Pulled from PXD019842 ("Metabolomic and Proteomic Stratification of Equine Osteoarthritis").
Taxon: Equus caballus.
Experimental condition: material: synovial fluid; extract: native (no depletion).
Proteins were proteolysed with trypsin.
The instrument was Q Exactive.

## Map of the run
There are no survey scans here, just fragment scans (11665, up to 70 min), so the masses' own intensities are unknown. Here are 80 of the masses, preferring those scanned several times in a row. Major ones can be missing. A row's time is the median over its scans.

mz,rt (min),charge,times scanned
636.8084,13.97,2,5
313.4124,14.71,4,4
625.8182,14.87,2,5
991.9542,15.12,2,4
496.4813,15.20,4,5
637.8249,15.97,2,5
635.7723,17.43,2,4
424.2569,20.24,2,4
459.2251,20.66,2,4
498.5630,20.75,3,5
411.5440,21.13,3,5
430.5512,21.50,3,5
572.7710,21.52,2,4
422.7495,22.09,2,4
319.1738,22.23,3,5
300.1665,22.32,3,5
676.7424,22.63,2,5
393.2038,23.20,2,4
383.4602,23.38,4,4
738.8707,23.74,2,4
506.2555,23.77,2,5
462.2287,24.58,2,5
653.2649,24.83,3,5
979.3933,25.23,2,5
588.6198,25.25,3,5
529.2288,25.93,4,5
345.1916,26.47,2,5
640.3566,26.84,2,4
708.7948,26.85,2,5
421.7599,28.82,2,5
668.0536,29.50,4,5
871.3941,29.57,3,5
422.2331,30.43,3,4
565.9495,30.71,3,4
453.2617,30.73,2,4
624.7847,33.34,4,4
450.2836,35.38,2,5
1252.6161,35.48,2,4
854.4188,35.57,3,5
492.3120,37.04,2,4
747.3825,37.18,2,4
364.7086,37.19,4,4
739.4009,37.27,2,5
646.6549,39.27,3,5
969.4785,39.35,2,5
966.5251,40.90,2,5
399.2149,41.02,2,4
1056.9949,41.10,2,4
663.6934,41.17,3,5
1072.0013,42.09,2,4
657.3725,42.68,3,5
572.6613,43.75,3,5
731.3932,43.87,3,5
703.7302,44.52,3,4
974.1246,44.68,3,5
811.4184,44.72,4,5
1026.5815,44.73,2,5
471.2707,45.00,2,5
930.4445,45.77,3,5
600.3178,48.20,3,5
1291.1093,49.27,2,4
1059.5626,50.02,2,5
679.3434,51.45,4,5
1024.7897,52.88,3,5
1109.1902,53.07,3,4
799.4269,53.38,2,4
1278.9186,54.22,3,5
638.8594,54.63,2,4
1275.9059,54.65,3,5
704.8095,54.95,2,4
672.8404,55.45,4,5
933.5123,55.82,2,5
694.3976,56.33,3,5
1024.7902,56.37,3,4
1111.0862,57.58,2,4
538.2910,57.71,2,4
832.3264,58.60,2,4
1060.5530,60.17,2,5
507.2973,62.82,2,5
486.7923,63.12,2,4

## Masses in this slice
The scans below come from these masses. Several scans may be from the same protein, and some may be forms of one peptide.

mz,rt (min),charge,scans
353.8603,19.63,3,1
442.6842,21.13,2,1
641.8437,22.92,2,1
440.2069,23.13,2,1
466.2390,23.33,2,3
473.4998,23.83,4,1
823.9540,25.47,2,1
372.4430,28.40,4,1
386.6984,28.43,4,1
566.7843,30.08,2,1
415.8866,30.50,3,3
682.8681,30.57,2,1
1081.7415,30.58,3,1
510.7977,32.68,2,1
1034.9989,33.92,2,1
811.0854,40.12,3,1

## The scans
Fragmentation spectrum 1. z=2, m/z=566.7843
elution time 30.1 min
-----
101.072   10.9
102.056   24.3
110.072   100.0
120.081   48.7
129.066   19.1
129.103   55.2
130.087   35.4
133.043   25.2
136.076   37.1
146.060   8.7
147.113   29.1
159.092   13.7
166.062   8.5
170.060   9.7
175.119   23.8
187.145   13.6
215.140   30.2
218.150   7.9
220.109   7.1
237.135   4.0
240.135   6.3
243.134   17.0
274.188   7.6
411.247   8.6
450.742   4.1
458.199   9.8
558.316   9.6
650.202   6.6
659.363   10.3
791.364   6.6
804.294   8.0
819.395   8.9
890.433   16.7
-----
What each peak is: 274.188 is y2 +RV, 411.247 is y3 +H, 558.316 is y4 +F, 659.363 is y5 +T, 819.395 is y6 +C[Carbamidomethyl], 890.433 is y7 +A, 243.134 is b2 +LE, 215.140 is a2, 102.056 is imm E, 110.072 is imm H, 120.081 is imm F, 133.043 is imm C(cam)
Ranked matches:
  LEAC[Carbamidomethyl]TFHRV (firm)
Source protein: Serotransferrin (TF, P27425)

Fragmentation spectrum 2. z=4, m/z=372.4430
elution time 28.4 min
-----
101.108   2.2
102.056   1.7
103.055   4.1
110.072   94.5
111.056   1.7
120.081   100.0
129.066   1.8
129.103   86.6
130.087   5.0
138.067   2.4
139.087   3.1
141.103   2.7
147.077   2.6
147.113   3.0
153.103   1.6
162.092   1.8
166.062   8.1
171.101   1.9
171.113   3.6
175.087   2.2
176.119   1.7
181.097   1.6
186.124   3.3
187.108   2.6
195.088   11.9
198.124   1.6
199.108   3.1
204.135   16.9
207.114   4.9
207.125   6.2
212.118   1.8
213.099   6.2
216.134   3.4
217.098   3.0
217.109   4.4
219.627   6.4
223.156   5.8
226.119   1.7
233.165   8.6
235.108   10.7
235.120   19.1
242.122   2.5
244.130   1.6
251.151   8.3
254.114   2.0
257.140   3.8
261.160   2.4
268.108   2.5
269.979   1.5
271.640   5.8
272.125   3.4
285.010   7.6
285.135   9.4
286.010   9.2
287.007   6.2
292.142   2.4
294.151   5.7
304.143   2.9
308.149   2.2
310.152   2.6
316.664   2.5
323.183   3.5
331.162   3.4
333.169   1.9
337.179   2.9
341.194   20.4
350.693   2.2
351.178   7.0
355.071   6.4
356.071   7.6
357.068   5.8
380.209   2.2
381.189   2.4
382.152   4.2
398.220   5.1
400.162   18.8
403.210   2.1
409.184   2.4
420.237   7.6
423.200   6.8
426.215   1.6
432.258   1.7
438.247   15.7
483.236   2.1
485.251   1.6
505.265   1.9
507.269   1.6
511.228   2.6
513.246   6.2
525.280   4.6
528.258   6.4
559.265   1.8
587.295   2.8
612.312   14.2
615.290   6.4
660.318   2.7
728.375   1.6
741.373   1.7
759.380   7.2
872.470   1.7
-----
What each peak is: 147.113 is y1 +K, 204.135 is y2 +G, 341.194 is y3 +H, 171.101 is y3^2, 438.247 is y4 +P, 219.627 is y4^2, 525.280 is y5 +S, 612.312 is y6 +S, 759.380 is y7 +F, 872.470 is y8 +L, 505.265 is y9^2 +H, 337.179 is y9^3, 216.134 is b2 +SK, 331.162 is b3 +D, 615.290 is b5 +FH, 308.149 is b5^2, 728.375 is b6 +L, 129.103 is y1-H2O, 130.087 is y1-NH3, 186.124 is y2-H2O, 187.108 is y2-NH3, 323.183 is y3-H2O, 420.237 is y4-H2O, 507.269 is y5-H2O, 741.373 is y7-H2O, 198.124 is b2-H2O, 199.108 is b2-NH3, 587.295 is a5, 195.088 is internal HG, 207.114 is internal FS-CO, 207.125 is internal PH-CO, 217.098 is internal FS-H2O, 223.156 is internal HL-CO, 233.165 is internal LF-CO, 235.108 is internal FS, 235.120 is internal PH, 244.130 is internal KD, 251.151 is internal HL, 254.114 is internal SSP-H2O, 257.140 is internal FH-CO, 261.160 is internal LF, 272.125 is internal SSP, 285.135 is internal FH, 292.142 is internal PHG, 398.220 is internal FHL, 400.162 is internal DFH, 409.184 is internal SSPH, 485.251 is internal HLFS, 513.246 is internal DFHL, 528.258 is internal KDFH, 101.108 is imm K, 110.072 is imm H, 120.081 is imm F
Ranked matches:
  SKDFHLFSSPHGK (firm)
Source protein: Serotransferrin (TF, P27425)

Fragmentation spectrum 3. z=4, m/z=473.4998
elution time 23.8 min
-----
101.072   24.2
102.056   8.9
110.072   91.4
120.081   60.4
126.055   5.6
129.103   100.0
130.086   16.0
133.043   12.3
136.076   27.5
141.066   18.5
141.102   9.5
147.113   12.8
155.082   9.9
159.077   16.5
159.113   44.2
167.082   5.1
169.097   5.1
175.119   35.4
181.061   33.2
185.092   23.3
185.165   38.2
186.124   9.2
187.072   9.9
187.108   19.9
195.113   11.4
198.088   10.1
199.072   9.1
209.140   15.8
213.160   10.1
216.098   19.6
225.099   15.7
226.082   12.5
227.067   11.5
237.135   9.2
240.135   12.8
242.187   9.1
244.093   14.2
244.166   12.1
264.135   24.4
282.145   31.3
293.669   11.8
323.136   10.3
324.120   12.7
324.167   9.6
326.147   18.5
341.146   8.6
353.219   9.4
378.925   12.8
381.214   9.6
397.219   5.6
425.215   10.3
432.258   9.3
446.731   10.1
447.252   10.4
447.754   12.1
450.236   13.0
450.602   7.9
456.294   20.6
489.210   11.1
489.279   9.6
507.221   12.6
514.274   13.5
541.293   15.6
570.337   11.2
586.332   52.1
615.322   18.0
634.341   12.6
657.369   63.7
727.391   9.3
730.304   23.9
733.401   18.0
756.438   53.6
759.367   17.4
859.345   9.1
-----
What each peak is: 175.119 is y1 +R, 432.258 is y3 +KE, 489.279 is y4 +G, 586.332 is y5 +P, 293.669 is y5^2, 657.369 is y6 +A, 756.438 is y7 +V, 447.252 is y8^2 +H, 541.293 is y10^2 +TS, 634.341 is y12^2 +SV, 727.391 is y14^2 +SV, 244.093 is b2 +QD, 341.146 is b3 +P, 226.082 is b2-H2O, 227.067 is b2-NH3, 323.136 is b3-H2O, 324.120 is b3-NH3, 507.221 is b5-H2O, 101.072 is a1, 216.098 is a2, 264.135 is internal PPS-H2O, 282.145 is internal PPS, 324.167 is internal SHV, 326.147 is internal TSH, 381.214 is internal PPSV, 425.215 is internal VTSH, 102.056 is imm E, 110.072 is imm H
Ranked matches:
  QDPPSVSVTSHVAPGKER (firm)
Source protein: Zinc-alpha-2-glycoprotein (AZGP1, A0A3Q2I8Y6)

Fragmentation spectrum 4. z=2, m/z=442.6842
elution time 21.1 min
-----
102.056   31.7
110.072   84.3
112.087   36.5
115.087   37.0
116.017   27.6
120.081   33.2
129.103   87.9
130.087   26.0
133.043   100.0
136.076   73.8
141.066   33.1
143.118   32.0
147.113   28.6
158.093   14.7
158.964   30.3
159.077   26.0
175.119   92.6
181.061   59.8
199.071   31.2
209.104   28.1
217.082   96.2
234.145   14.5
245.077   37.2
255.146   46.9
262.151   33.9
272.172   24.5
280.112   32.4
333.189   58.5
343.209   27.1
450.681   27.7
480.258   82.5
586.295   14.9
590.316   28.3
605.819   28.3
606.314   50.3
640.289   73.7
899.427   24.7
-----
What each peak is: 175.119 is y1 +R, 262.151 is y2 +S, 333.189 is y3 +A, 480.258 is y4 +F, 640.289 is y5 +C[Carbamidomethyl], 245.077 is b2 +DE, 158.093 is y1-NH3, 217.082 is a2, 102.056 is imm E, 112.087 is imm R-NH3, 120.081 is imm F, 133.043 is imm C(cam)
Ranked matches:
  DEC[Carbamidomethyl]FASR (firm)
Source protein: Extracellular matrix protein 1 (ECM1, F6QYS3)

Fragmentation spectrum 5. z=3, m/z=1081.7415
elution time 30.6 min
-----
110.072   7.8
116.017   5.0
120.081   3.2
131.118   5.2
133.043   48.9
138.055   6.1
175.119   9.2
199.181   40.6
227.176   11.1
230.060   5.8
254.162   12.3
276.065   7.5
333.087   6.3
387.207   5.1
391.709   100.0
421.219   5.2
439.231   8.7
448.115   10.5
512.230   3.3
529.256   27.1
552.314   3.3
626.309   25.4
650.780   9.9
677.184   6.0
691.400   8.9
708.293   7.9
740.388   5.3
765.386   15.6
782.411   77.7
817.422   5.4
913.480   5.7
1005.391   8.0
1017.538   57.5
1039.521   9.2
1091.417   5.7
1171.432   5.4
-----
What each peak is: no assignments
Ranked matches: not identified

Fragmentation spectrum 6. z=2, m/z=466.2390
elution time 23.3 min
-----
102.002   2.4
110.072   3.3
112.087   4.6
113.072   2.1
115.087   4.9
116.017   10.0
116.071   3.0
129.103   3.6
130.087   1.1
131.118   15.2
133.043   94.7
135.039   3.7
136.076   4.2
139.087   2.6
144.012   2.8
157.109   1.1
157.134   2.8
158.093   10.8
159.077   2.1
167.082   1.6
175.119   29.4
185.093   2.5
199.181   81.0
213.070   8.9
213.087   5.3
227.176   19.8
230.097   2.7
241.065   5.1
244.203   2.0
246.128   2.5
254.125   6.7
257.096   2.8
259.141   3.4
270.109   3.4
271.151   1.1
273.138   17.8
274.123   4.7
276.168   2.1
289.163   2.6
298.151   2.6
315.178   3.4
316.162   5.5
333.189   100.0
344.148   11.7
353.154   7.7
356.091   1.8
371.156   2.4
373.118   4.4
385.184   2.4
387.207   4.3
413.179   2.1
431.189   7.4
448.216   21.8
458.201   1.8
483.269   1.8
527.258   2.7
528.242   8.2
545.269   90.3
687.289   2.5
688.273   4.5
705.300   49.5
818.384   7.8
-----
What each peak is: 175.119 is y1 +R, 276.168 is y2 +T, 333.189 is y3 +G, 448.216 is y4 +D, 545.269 is y5 +P, 273.138 is y5^2, 705.300 is y6 +C[Carbamidomethyl], 353.154 is y6^2, 818.384 is y7 +L, 227.176 is b2 +LL, 387.207 is b3 +C[Carbamidomethyl], 157.109 is y1-H2O, 158.093 is y1-NH3, 259.141 is y2-NH3, 315.178 is y3-H2O, 316.162 is y3-NH3, 431.189 is y4-NH3, 527.258 is y5-H2O, 528.242 is y5-NH3, 687.289 is y6-H2O, 688.273 is y6-NH3, 344.148 is y6-H2O^2, 199.181 is a2, 159.077 is internal GT, 185.093 is internal PD-CO, 213.087 is internal PD, 246.128 is internal LC[Carbamidomethyl]-CO, 270.109 is internal PDG, 274.123 is internal LC[Carbamidomethyl], 371.156 is internal PDGT, 373.118 is internal C[Carbamidomethyl]PD, 112.087 is imm R-NH3, 133.043 is imm C(cam)
Ranked matches:
  LLC[Carbamidomethyl]PDGTR (firm)
Source protein: Serotransferrin (TF, P27425)

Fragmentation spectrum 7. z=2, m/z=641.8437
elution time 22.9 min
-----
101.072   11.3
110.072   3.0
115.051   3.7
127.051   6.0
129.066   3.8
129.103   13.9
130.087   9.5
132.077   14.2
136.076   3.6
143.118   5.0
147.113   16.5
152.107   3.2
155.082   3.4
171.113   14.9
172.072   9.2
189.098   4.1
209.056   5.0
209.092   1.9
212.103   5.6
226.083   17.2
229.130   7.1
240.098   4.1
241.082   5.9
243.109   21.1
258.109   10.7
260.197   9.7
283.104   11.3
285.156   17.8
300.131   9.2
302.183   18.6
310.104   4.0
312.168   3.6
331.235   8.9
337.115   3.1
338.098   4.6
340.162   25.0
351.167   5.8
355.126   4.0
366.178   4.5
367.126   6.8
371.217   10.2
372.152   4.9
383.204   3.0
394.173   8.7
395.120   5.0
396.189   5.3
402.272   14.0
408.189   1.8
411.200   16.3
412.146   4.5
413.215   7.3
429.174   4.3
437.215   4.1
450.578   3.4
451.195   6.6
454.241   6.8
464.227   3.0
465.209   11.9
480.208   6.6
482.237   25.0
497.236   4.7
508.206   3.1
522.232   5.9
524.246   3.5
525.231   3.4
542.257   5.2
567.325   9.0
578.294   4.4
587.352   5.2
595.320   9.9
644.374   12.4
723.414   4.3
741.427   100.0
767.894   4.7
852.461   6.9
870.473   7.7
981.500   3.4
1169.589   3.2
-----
What each peak is: 147.113 is y1 +K, 260.197 is y2 +L, 331.235 is y3 +A, 402.272 is y4 +A, 587.352 is y6 +GQ, 644.374 is y7 +G, 741.427 is y8 +P, 371.217 is y8^2, 870.473 is y9 +E, 1169.589 is y12 +GNQ, 171.113 is b2 +LG, 285.156 is b3 +N, 413.215 is b4 +Q, 542.257 is b5 +E, 129.103 is y1-H2O, 130.087 is y1-NH3, 852.461 is y9-H2O, 981.500 is y10-NH3, 396.189 is b4-NH3, 524.246 is b5-H2O, 525.231 is b5-NH3, 143.118 is a2, 212.103 is internal PGG, 243.109 is internal GGQ, 300.131 is internal GNQ, 340.162 is internal PGGQ, 372.152 is internal NQE, 411.200 is internal PGGQA, 429.174 is internal GNQE, 482.237 is internal PGGQAA, 101.072 is imm Q
Ranked matches:
  LGNQEPGGQAALK (firm)
Source protein: Serpin family F member 2 (SERPINF2, A0A9L0TER8)

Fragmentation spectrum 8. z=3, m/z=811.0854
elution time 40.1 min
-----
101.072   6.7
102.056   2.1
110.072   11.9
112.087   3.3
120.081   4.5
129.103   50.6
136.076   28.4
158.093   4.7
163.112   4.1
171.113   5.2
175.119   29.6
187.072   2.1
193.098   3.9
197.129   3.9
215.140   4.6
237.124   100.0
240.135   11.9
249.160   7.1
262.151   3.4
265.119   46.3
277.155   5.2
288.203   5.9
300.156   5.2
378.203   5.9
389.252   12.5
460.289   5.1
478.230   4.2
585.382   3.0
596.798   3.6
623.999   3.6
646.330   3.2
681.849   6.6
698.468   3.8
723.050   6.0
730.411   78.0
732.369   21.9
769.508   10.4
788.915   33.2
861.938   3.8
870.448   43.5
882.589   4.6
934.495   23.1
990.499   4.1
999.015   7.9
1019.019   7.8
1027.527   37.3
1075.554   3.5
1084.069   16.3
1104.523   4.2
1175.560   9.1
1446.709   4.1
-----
What each peak is: 175.119 is y1 +R, 262.151 is y2 +S, 596.798 is y10^2, 646.330 is y11^2 +V, 681.849 is y12^2 +A, 732.369 is y13^2 +T, 788.915 is y14^2 +L, 870.448 is y15^2 +Y, 934.495 is y16^2 +K, 999.015 is y17^2 +E, 1027.527 is y18^2 +G, 1084.069 is y19^2 +L, 723.050 is y19^3, 265.119 is b2 +TY, 378.203 is b3 +L, 158.093 is y1-NH3, 1104.523 is y9-NH3, 1175.560 is y10-NH3, 1446.709 is y13-NH3, 861.938 is y15-NH3^2, 990.499 is y17-NH3^2, 1019.019 is y18-NH3^2, 1075.554 is y19-NH3^2, 237.124 is a2, 171.113 is internal LG, 187.072 is internal GE, 197.129 is internal LT-H2O, 215.140 is internal LT, 249.160 is internal YL-CO, 277.155 is internal YL, 300.156 is internal LGE, 478.230 is internal GEKY, 101.072 is imm Q, 102.056 is imm E, 112.087 is imm R-NH3, 136.076 is imm Y
Ranked matches:
  TYLGEKYLTAVANLRQC[Carbamidomethyl]STSR (firm)
Source protein: Serotransferrin (TF, P27425)

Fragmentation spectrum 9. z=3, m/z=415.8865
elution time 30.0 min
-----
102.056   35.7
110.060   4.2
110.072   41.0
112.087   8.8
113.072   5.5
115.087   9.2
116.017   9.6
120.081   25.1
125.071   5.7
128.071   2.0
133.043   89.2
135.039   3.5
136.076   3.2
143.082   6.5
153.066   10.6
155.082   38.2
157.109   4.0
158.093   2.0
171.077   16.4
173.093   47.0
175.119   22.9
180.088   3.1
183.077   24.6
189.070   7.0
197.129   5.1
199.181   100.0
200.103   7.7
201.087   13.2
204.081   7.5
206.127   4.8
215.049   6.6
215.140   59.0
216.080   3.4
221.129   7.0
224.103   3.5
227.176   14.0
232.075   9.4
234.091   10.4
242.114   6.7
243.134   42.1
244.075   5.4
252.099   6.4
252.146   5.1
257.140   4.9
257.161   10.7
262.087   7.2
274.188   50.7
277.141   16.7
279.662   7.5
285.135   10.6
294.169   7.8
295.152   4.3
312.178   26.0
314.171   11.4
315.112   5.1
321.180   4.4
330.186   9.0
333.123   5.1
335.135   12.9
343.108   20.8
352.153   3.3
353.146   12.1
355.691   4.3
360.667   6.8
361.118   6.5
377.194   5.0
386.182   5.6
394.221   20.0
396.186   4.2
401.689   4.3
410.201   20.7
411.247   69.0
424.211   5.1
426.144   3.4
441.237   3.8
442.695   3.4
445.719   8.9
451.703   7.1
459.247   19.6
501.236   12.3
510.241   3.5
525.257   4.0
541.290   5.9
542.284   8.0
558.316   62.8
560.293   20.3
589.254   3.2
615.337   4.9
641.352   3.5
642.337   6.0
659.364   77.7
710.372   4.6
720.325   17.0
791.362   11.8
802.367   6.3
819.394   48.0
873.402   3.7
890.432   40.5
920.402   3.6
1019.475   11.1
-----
Relative to scan 1, this peptide measures about 113.08 Da heavier. Recurring here: scan 1's y2, y3, y4, y5, y6 and y7.
What each peak is: 274.188 is y2 +RV, 411.247 is y3 +H, 206.127 is y3^2, 558.316 is y4 +F, 279.662 is y4^2, 659.364 is y5 +T, 330.186 is y5^2, 819.394 is y6 +C[Carbamidomethyl], 410.201 is y6^2, 890.432 is y7 +A, 445.719 is y7^2, 1019.475 is y8 +E, 510.241 is y8^2, 227.176 is b2 +LL, 257.161 is y2-NH3, 394.221 is y3-NH3, 541.290 is y4-NH3, 641.352 is y5-H2O, 642.337 is y5-NH3, 321.180 is y5-H2O^2, 802.367 is y6-NH3, 401.689 is y6-NH3^2, 873.402 is y7-NH3, 501.236 is y8-H2O^2, 199.181 is a2, 173.093 is internal EA-CO, 183.077 is internal EA-H2O, 201.087 is internal EA, 204.081 is internal AC[Carbamidomethyl]-CO, 215.140 is internal LE-CO, 232.075 is internal AC[Carbamidomethyl], 234.091 is internal C[Carbamidomethyl]T-CO, 243.134 is internal LE, 244.075 is internal C[Carbamidomethyl]T-H2O, 257.140 is internal FH-CO, 262.087 is internal C[Carbamidomethyl]T, 285.135 is internal FH, 294.169 is internal HR, 314.171 is internal LEA, 315.112 is internal AC[Carbamidomethyl]T-H2O, 333.123 is internal AC[Carbamidomethyl]T, 343.108 is internal EAC[Carbamidomethyl]-H2O, 361.118 is internal EAC[Carbamidomethyl], 386.182 is internal TFH, 441.237 is internal FHR, 542.284 is internal TFHR, 102.056 is imm E, 110.072 is imm H, 112.087 is imm R-NH3, 120.081 is imm F, 133.043 is imm C(cam)
Ranked matches:
  LLEAC[Carbamidomethyl]TFHRV (firm)
Source protein: Serotransferrin (TF, P27425)

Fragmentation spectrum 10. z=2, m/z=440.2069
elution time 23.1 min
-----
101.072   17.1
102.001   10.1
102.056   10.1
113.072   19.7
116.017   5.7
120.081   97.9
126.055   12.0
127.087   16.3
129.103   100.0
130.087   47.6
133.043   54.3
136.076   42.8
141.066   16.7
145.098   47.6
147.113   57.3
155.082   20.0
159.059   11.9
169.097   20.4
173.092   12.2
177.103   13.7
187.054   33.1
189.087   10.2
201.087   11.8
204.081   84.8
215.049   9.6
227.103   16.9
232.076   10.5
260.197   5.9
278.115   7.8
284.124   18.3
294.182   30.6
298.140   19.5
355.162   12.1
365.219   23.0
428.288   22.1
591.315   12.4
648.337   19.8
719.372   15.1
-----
What each peak is: 147.113 is y1 +K, 294.182 is y2 +F, 365.219 is y3 +A, 591.315 is y5 +PE, 648.337 is y6 +G, 719.372 is y7 +A, 232.076 is b2 +C[Carbamidomethyl]A, 129.103 is y1-H2O, 130.087 is y1-NH3, 133.043 is a1, 204.081 is a2, 127.087 is internal GP-CO, 155.082 is internal GP, 173.092 is internal EA-CO, 201.087 is internal EA, 227.103 is internal PE, 284.124 is internal GPE, 298.140 is internal PEA, 355.162 is internal AGPE, 102.056 is imm E, 120.081 is imm F
Ranked matches:
  C[Carbamidomethyl]AGPEAFK (firm)
Source protein: Leucine rich alpha-2-glycoprotein 1 (LRG1, A0A9L0T558)

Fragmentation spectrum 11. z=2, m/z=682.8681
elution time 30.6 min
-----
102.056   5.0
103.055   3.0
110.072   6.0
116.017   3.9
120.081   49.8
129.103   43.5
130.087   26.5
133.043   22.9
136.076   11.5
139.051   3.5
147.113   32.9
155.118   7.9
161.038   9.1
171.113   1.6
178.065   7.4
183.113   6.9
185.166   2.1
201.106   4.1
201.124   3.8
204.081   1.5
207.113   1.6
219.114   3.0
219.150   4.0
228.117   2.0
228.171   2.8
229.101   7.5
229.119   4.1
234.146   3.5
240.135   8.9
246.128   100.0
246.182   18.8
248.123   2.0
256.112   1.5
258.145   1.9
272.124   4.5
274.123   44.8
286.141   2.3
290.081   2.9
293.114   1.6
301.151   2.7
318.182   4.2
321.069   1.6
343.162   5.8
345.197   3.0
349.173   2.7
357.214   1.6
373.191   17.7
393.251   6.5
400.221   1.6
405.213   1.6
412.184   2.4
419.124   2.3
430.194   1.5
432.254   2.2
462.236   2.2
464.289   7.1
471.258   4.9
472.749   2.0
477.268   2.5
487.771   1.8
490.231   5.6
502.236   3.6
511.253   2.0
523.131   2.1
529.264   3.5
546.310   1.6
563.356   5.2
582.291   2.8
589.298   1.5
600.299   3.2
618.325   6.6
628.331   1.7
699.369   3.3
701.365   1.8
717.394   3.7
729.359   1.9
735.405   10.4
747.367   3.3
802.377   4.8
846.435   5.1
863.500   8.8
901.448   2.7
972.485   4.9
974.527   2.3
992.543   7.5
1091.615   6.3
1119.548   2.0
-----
What each peak is: 147.113 is y1 +K, 246.182 is y2 +V, 393.251 is y3 +F, 464.289 is y4 +A, 563.356 is y5 +V, 735.405 is y7 +GD, 863.500 is y8 +K, 432.254 is y8^2, 992.543 is y9 +E, 1091.615 is y10 +V, 546.310 is y10^2, 274.123 is b2 +C[Carbamidomethyl]L, 373.191 is b3 +V, 502.236 is b4 +E, 802.377 is b7 +KGD, 901.448 is b8 +V, 972.485 is b9 +A, 1119.548 is b10 +F, 129.103 is y1-H2O, 130.087 is y1-NH3, 228.171 is y2-H2O, 717.394 is y7-H2O, 974.527 is y9-H2O, 487.771 is y9-H2O^2, 256.112 is b2-H2O, 133.043 is a1, 246.128 is a2, 345.197 is a3, 171.113 is internal VA, 201.124 is internal VE-CO, 219.114 is internal AF, 229.119 is internal VE, 240.135 is internal EK-H2O, 258.145 is internal EK, 272.124 is internal GDV, 286.141 is internal DVA, 301.151 is internal KGD, 318.182 is internal VAF, 343.162 is internal GDVA, 357.214 is internal VEK, 400.221 is internal KGDV, 430.194 is internal EKGD, 102.056 is imm E, 120.081 is imm F
Ranked matches:
  C[Carbamidomethyl]LVEKGDVAFVK (firm)
Source protein: Serotransferrin (TF, P27425)

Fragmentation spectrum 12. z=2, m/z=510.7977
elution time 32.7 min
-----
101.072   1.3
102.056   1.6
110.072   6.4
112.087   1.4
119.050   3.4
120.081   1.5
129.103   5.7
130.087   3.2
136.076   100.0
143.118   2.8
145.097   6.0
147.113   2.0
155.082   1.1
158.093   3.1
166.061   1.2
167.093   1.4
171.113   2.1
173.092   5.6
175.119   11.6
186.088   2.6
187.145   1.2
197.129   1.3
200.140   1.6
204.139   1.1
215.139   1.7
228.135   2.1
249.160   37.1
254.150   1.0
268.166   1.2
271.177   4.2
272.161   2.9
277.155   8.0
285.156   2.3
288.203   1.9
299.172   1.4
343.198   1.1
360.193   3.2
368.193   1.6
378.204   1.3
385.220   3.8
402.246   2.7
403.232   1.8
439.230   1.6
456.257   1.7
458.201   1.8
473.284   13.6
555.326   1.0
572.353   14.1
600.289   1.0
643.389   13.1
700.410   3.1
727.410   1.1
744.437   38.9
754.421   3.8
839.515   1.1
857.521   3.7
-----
What each peak is: 175.119 is y1 +R, 288.203 is y2 +L, 402.246 is y3 +N, 473.284 is y4 +A, 572.353 is y5 +V, 643.389 is y6 +A, 744.437 is y7 +T, 857.521 is y8 +L, 277.155 is b2 +YL, 378.204 is b3 +T, 158.093 is y1-NH3, 271.177 is y2-NH3, 385.220 is y3-NH3, 456.257 is y4-NH3, 555.326 is y5-NH3, 727.410 is y7-NH3, 839.515 is y8-H2O, 360.193 is b3-H2O, 249.160 is a2, 143.118 is internal AV-CO, 145.097 is internal TA-CO, 155.082 is internal TA-H2O, 171.113 is internal AV, 173.092 is internal TA, 186.088 is internal AN, 187.145 is internal LT-CO, 197.129 is internal LT-H2O, 200.140 is internal NL-CO, 215.139 is internal LT, 228.135 is internal NL, 254.150 is internal TAV-H2O, 272.161 is internal TAV, 285.156 is internal VAN, 299.172 is internal ANL, 343.198 is internal TAVA, 112.087 is imm R-NH3, 136.076 is imm Y
Ranked matches:
  YLTAVANLR (firm)
Source protein: Serotransferrin (TF, P27425)

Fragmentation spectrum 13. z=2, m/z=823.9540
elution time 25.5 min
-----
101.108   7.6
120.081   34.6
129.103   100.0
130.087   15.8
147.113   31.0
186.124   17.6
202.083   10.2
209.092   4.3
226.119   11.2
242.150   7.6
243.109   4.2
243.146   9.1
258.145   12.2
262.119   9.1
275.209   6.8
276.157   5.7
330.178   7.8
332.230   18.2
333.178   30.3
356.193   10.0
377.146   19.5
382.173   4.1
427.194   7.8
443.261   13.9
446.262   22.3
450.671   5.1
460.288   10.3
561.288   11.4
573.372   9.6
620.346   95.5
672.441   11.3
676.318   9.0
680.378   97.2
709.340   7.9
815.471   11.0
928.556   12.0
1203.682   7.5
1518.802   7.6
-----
What each peak is: 147.113 is y1 +K, 275.209 is y2 +K, 332.230 is y3 +G, 460.288 is y4 +Q, 573.372 is y5 +L, 815.471 is y7 +NQ, 928.556 is y8 +L, 1203.682 is y10 +FQ, 1518.802 is y13 +NSN, 243.146 is b2 +KN, 330.178 is b3 +S, 129.103 is y1-H2O, 130.087 is y1-NH3, 443.261 is y4-NH3, 226.119 is b2-NH3, 427.194 is b4-NH3, 101.108 is a1, 356.193 is internal QLN, 120.081 is imm F
Ranked matches:
  KNSNFQLNQLQGKK (firm)
Source protein: Serotransferrin (TF, P27425)

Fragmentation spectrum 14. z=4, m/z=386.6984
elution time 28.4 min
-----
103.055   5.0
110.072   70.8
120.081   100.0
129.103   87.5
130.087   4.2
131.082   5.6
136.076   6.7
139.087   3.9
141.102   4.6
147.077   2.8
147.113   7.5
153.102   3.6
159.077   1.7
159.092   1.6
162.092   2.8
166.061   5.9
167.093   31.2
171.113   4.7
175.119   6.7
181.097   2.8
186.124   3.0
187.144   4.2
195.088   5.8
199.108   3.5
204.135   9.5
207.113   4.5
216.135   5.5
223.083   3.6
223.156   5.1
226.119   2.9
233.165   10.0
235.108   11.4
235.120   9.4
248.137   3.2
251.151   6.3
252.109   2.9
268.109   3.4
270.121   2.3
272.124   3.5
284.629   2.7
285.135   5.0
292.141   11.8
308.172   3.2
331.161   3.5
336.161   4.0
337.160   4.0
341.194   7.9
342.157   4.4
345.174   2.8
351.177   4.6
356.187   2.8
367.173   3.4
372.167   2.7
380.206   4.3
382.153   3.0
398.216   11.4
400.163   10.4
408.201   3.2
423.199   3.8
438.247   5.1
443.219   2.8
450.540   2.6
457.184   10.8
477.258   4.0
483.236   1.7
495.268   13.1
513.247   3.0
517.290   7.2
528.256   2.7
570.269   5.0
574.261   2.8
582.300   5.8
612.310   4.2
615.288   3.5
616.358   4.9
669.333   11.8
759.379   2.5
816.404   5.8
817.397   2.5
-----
Relative to scan 2, the neutral mass is about 57.02 Da heavier. Recurring here: scan 2's b2, b3, b5, y1 and y2. Shifted by that mass, divided by the ion's charge: scan 2's y3 to 398.216, y4 to 495.268, y4^2 to 248.137, y5 to 582.300, y6 to 669.333.
What each peak is: 147.113 is y1 +K, 204.135 is y2 +G, 398.216 is y3 +H[Carbamidomethyl], 495.268 is y4 +P, 248.137 is y4^2, 582.300 is y5 +S, 669.333 is y6 +S, 816.404 is y7 +F, 356.187 is y9^3 +HL, 216.135 is b2 +SK, 331.161 is b3 +D, 615.288 is b5 +FH, 129.103 is y1-H2O, 130.087 is y1-NH3, 186.124 is y2-H2O, 380.206 is y3-H2O, 477.258 is y4-H2O, 199.108 is b2-NH3, 272.124 is internal SSP, 400.163 is internal DFH, 513.247 is internal DFHL, 528.256 is internal KDFH, 110.072 is imm H, 120.081 is imm F
Ranked matches:
  SKDFHLFSSPH[Carbamidomethyl]GK (fair)
Source protein: Serotransferrin (TF, P27425), if the peptide is right

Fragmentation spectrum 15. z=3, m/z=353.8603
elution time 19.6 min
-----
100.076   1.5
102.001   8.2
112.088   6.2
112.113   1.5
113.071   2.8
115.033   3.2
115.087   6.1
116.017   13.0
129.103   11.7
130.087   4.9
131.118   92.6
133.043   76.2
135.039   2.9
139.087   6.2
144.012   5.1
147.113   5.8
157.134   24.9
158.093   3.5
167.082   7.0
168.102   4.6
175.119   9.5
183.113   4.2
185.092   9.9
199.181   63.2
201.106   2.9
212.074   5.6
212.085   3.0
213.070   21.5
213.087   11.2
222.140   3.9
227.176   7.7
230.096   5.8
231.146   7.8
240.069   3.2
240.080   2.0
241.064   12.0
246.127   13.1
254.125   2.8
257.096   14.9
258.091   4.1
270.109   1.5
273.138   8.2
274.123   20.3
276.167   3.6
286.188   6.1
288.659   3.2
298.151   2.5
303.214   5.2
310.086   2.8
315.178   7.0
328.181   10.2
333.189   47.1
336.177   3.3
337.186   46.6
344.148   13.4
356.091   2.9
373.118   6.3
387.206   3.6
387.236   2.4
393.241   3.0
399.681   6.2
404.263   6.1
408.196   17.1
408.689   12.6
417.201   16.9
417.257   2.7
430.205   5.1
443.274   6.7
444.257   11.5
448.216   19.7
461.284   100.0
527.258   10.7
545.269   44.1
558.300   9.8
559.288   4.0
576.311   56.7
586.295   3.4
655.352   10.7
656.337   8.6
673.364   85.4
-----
Relative to scan 6, this peptide measures about 128.10 Da heavier. The peaks in common include scan 6's b2 and b3. Moved by the same mass: that scan's y1 to 303.214 (y2 here), y2 to 404.263 (y3 here), y3 to 461.284 (y4 here), y4 to 576.311 (y5 here), y5 to 673.364 (y6 here).
What each peak is: 147.113 is y1 +K, 303.214 is y2 +R, 404.263 is y3 +T, 461.284 is y4 +G, 231.146 is y4^2, 576.311 is y5 +D, 288.659 is y5^2, 673.364 is y6 +P, 337.186 is y6^2, 417.201 is y7^2 +C[Carbamidomethyl], 227.176 is b2 +LL, 387.206 is b3 +C[Carbamidomethyl], 129.103 is y1-H2O, 130.087 is y1-NH3, 286.188 is y2-NH3, 387.236 is y3-NH3, 443.274 is y4-H2O, 444.257 is y4-NH3, 222.140 is y4-H2O^2, 558.300 is y5-H2O, 559.288 is y5-NH3, 655.352 is y6-H2O, 656.337 is y6-NH3, 328.181 is y6-H2O^2, 408.196 is y7-H2O^2, 408.689 is y7-NH3^2, 199.181 is a2, 185.092 is internal PD-CO, 213.087 is internal PD, 230.096 is internal C[Carbamidomethyl]P-CO, 246.127 is internal LC[Carbamidomethyl]-CO, 258.091 is internal C[Carbamidomethyl]P, 270.109 is internal PDG, 274.123 is internal LC[Carbamidomethyl], 315.178 is internal GTR, 373.118 is internal C[Carbamidomethyl]PD, 430.205 is internal DGTR, 527.258 is internal PDGTR, 112.088 is imm R-NH3, 133.043 is imm C(cam)
Ranked matches:
  LLC[Carbamidomethyl]PDGTRK (firm)
Source protein: Serotransferrin (TF, P27425)

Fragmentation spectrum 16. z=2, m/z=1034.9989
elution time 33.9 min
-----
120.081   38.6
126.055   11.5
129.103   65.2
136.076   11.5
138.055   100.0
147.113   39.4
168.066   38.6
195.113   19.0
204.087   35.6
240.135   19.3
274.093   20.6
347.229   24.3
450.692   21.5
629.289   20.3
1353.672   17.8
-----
What each peak is: 147.113 is y1 +K, 347.229 is y3 +SL, 1353.672 is y11, 629.289 is b5, 129.103 is y1-H2O, 240.135 is b2-H2O, 120.081 is imm F
Ranked matches:
  KEQQDSPDEKDFFQSLK (good)
Source protein: Serpin family F member 2 (SERPINF2, A0A9L0TER8)

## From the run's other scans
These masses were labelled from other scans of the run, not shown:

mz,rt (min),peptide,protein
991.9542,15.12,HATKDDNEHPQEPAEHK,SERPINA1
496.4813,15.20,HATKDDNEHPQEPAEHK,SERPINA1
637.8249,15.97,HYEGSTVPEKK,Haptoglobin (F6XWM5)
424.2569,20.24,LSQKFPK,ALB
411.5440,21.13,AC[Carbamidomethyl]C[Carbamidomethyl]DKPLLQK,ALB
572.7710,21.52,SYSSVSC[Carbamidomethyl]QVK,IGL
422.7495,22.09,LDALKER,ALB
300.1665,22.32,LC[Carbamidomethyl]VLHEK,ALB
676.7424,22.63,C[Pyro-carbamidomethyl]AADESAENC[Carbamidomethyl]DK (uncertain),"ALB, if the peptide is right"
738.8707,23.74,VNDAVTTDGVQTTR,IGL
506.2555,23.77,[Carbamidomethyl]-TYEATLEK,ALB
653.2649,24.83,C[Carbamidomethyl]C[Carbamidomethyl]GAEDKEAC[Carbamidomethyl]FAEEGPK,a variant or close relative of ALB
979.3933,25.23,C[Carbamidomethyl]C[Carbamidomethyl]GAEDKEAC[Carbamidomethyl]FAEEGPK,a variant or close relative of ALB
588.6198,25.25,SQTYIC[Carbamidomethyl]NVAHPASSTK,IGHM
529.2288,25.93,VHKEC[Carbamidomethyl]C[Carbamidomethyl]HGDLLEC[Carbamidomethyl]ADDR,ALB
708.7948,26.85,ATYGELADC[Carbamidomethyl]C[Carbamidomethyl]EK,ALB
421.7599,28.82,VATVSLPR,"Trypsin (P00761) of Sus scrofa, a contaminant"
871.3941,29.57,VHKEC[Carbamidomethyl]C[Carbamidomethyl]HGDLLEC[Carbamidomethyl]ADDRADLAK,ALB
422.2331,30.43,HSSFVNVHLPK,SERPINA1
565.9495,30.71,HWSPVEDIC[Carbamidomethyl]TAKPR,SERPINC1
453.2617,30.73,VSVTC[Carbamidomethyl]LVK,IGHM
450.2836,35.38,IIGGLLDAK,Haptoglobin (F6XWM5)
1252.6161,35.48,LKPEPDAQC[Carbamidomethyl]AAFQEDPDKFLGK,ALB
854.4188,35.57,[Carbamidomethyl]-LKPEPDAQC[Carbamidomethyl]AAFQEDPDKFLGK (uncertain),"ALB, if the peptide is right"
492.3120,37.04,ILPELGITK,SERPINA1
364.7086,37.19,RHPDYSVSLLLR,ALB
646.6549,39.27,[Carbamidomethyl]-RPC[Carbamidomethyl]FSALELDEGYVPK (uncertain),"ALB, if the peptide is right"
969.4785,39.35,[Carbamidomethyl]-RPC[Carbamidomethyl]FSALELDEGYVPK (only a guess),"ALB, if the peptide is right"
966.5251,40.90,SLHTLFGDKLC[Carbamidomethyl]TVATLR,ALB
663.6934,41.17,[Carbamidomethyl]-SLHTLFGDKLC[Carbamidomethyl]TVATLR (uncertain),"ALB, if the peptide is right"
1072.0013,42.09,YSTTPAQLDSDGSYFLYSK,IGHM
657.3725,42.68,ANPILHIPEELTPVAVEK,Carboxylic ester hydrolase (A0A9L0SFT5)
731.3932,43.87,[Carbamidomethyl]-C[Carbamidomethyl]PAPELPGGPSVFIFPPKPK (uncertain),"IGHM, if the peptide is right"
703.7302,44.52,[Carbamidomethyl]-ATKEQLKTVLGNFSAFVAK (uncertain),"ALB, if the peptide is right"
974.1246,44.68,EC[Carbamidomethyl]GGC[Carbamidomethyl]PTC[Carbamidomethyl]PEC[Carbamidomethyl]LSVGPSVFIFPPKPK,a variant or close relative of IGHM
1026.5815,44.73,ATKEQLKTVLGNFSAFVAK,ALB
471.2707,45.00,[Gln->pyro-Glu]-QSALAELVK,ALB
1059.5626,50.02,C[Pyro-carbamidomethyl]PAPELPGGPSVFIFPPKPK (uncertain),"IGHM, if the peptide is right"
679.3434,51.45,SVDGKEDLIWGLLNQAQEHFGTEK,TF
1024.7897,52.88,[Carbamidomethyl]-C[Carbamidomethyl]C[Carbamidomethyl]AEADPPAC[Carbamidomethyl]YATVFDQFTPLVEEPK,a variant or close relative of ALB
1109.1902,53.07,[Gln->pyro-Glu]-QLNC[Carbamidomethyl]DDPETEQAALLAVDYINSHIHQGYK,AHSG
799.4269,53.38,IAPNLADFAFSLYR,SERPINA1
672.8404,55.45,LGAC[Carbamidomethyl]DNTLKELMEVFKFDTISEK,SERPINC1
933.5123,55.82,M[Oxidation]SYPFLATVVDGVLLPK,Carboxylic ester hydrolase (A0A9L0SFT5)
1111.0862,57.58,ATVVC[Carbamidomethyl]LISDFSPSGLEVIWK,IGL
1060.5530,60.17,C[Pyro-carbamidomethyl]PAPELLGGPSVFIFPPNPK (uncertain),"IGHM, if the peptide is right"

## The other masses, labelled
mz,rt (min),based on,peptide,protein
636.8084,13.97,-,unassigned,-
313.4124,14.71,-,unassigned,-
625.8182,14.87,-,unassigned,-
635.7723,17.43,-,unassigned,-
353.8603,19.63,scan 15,LLC[Carbamidomethyl]PDGTRK,TF
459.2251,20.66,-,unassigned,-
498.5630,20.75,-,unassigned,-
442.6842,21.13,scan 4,DEC[Carbamidomethyl]FASR,ECM1
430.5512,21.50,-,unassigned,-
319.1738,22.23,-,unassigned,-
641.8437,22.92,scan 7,LGNQEPGGQAALK,SERPINF2
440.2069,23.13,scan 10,C[Carbamidomethyl]AGPEAFK,LRG1
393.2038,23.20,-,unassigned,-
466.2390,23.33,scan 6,LLC[Carbamidomethyl]PDGTR,TF
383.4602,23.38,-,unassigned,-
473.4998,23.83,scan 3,QDPPSVSVTSHVAPGKER,AZGP1
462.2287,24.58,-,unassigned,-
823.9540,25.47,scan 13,KNSNFQLNQLQGKK,TF
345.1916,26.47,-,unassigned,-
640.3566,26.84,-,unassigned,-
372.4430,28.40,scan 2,SKDFHLFSSPHGK,TF
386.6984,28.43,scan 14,SKDFHLFSSPH[Carbamidomethyl]GK (uncertain),"TF, if the peptide is right"
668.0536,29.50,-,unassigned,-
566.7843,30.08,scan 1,LEAC[Carbamidomethyl]TFHRV,TF
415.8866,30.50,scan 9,LLEAC[Carbamidomethyl]TFHRV,TF
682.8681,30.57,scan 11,C[Carbamidomethyl]LVEKGDVAFVK,TF
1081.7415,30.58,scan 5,unassigned,-
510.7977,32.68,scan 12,YLTAVANLR,TF
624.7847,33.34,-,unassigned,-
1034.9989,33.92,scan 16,KEQQDSPDEKDFFQSLK,SERPINF2
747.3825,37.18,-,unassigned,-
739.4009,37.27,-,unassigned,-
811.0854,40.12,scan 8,TYLGEKYLTAVANLRQC[Carbamidomethyl]STSR,TF
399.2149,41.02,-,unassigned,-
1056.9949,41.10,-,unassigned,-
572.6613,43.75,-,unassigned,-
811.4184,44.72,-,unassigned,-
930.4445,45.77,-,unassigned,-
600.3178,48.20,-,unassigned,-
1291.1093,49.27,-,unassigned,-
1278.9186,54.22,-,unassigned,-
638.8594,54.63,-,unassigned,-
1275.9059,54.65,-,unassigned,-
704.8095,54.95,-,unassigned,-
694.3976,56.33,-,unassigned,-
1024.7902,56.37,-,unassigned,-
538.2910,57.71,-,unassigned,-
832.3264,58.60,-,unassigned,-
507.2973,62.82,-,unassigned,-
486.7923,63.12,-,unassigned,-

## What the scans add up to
- Scans 1, 2, 6, 8, 9, 11, 12, 13 and 15: 9 peptides of Serotransferrin (TF, P27425). These scans cover residues 119-132, 300-312, 550-561, 588-596 and 676-706 of its 706 residues. Scan 14 may belong here too.
- Scans 7 and 16: 2 peptides of Serpin family F member 2 (SERPINF2, A0A9L0TER8). These scans cover residues 116-128 and 509-525 of its 555 residues.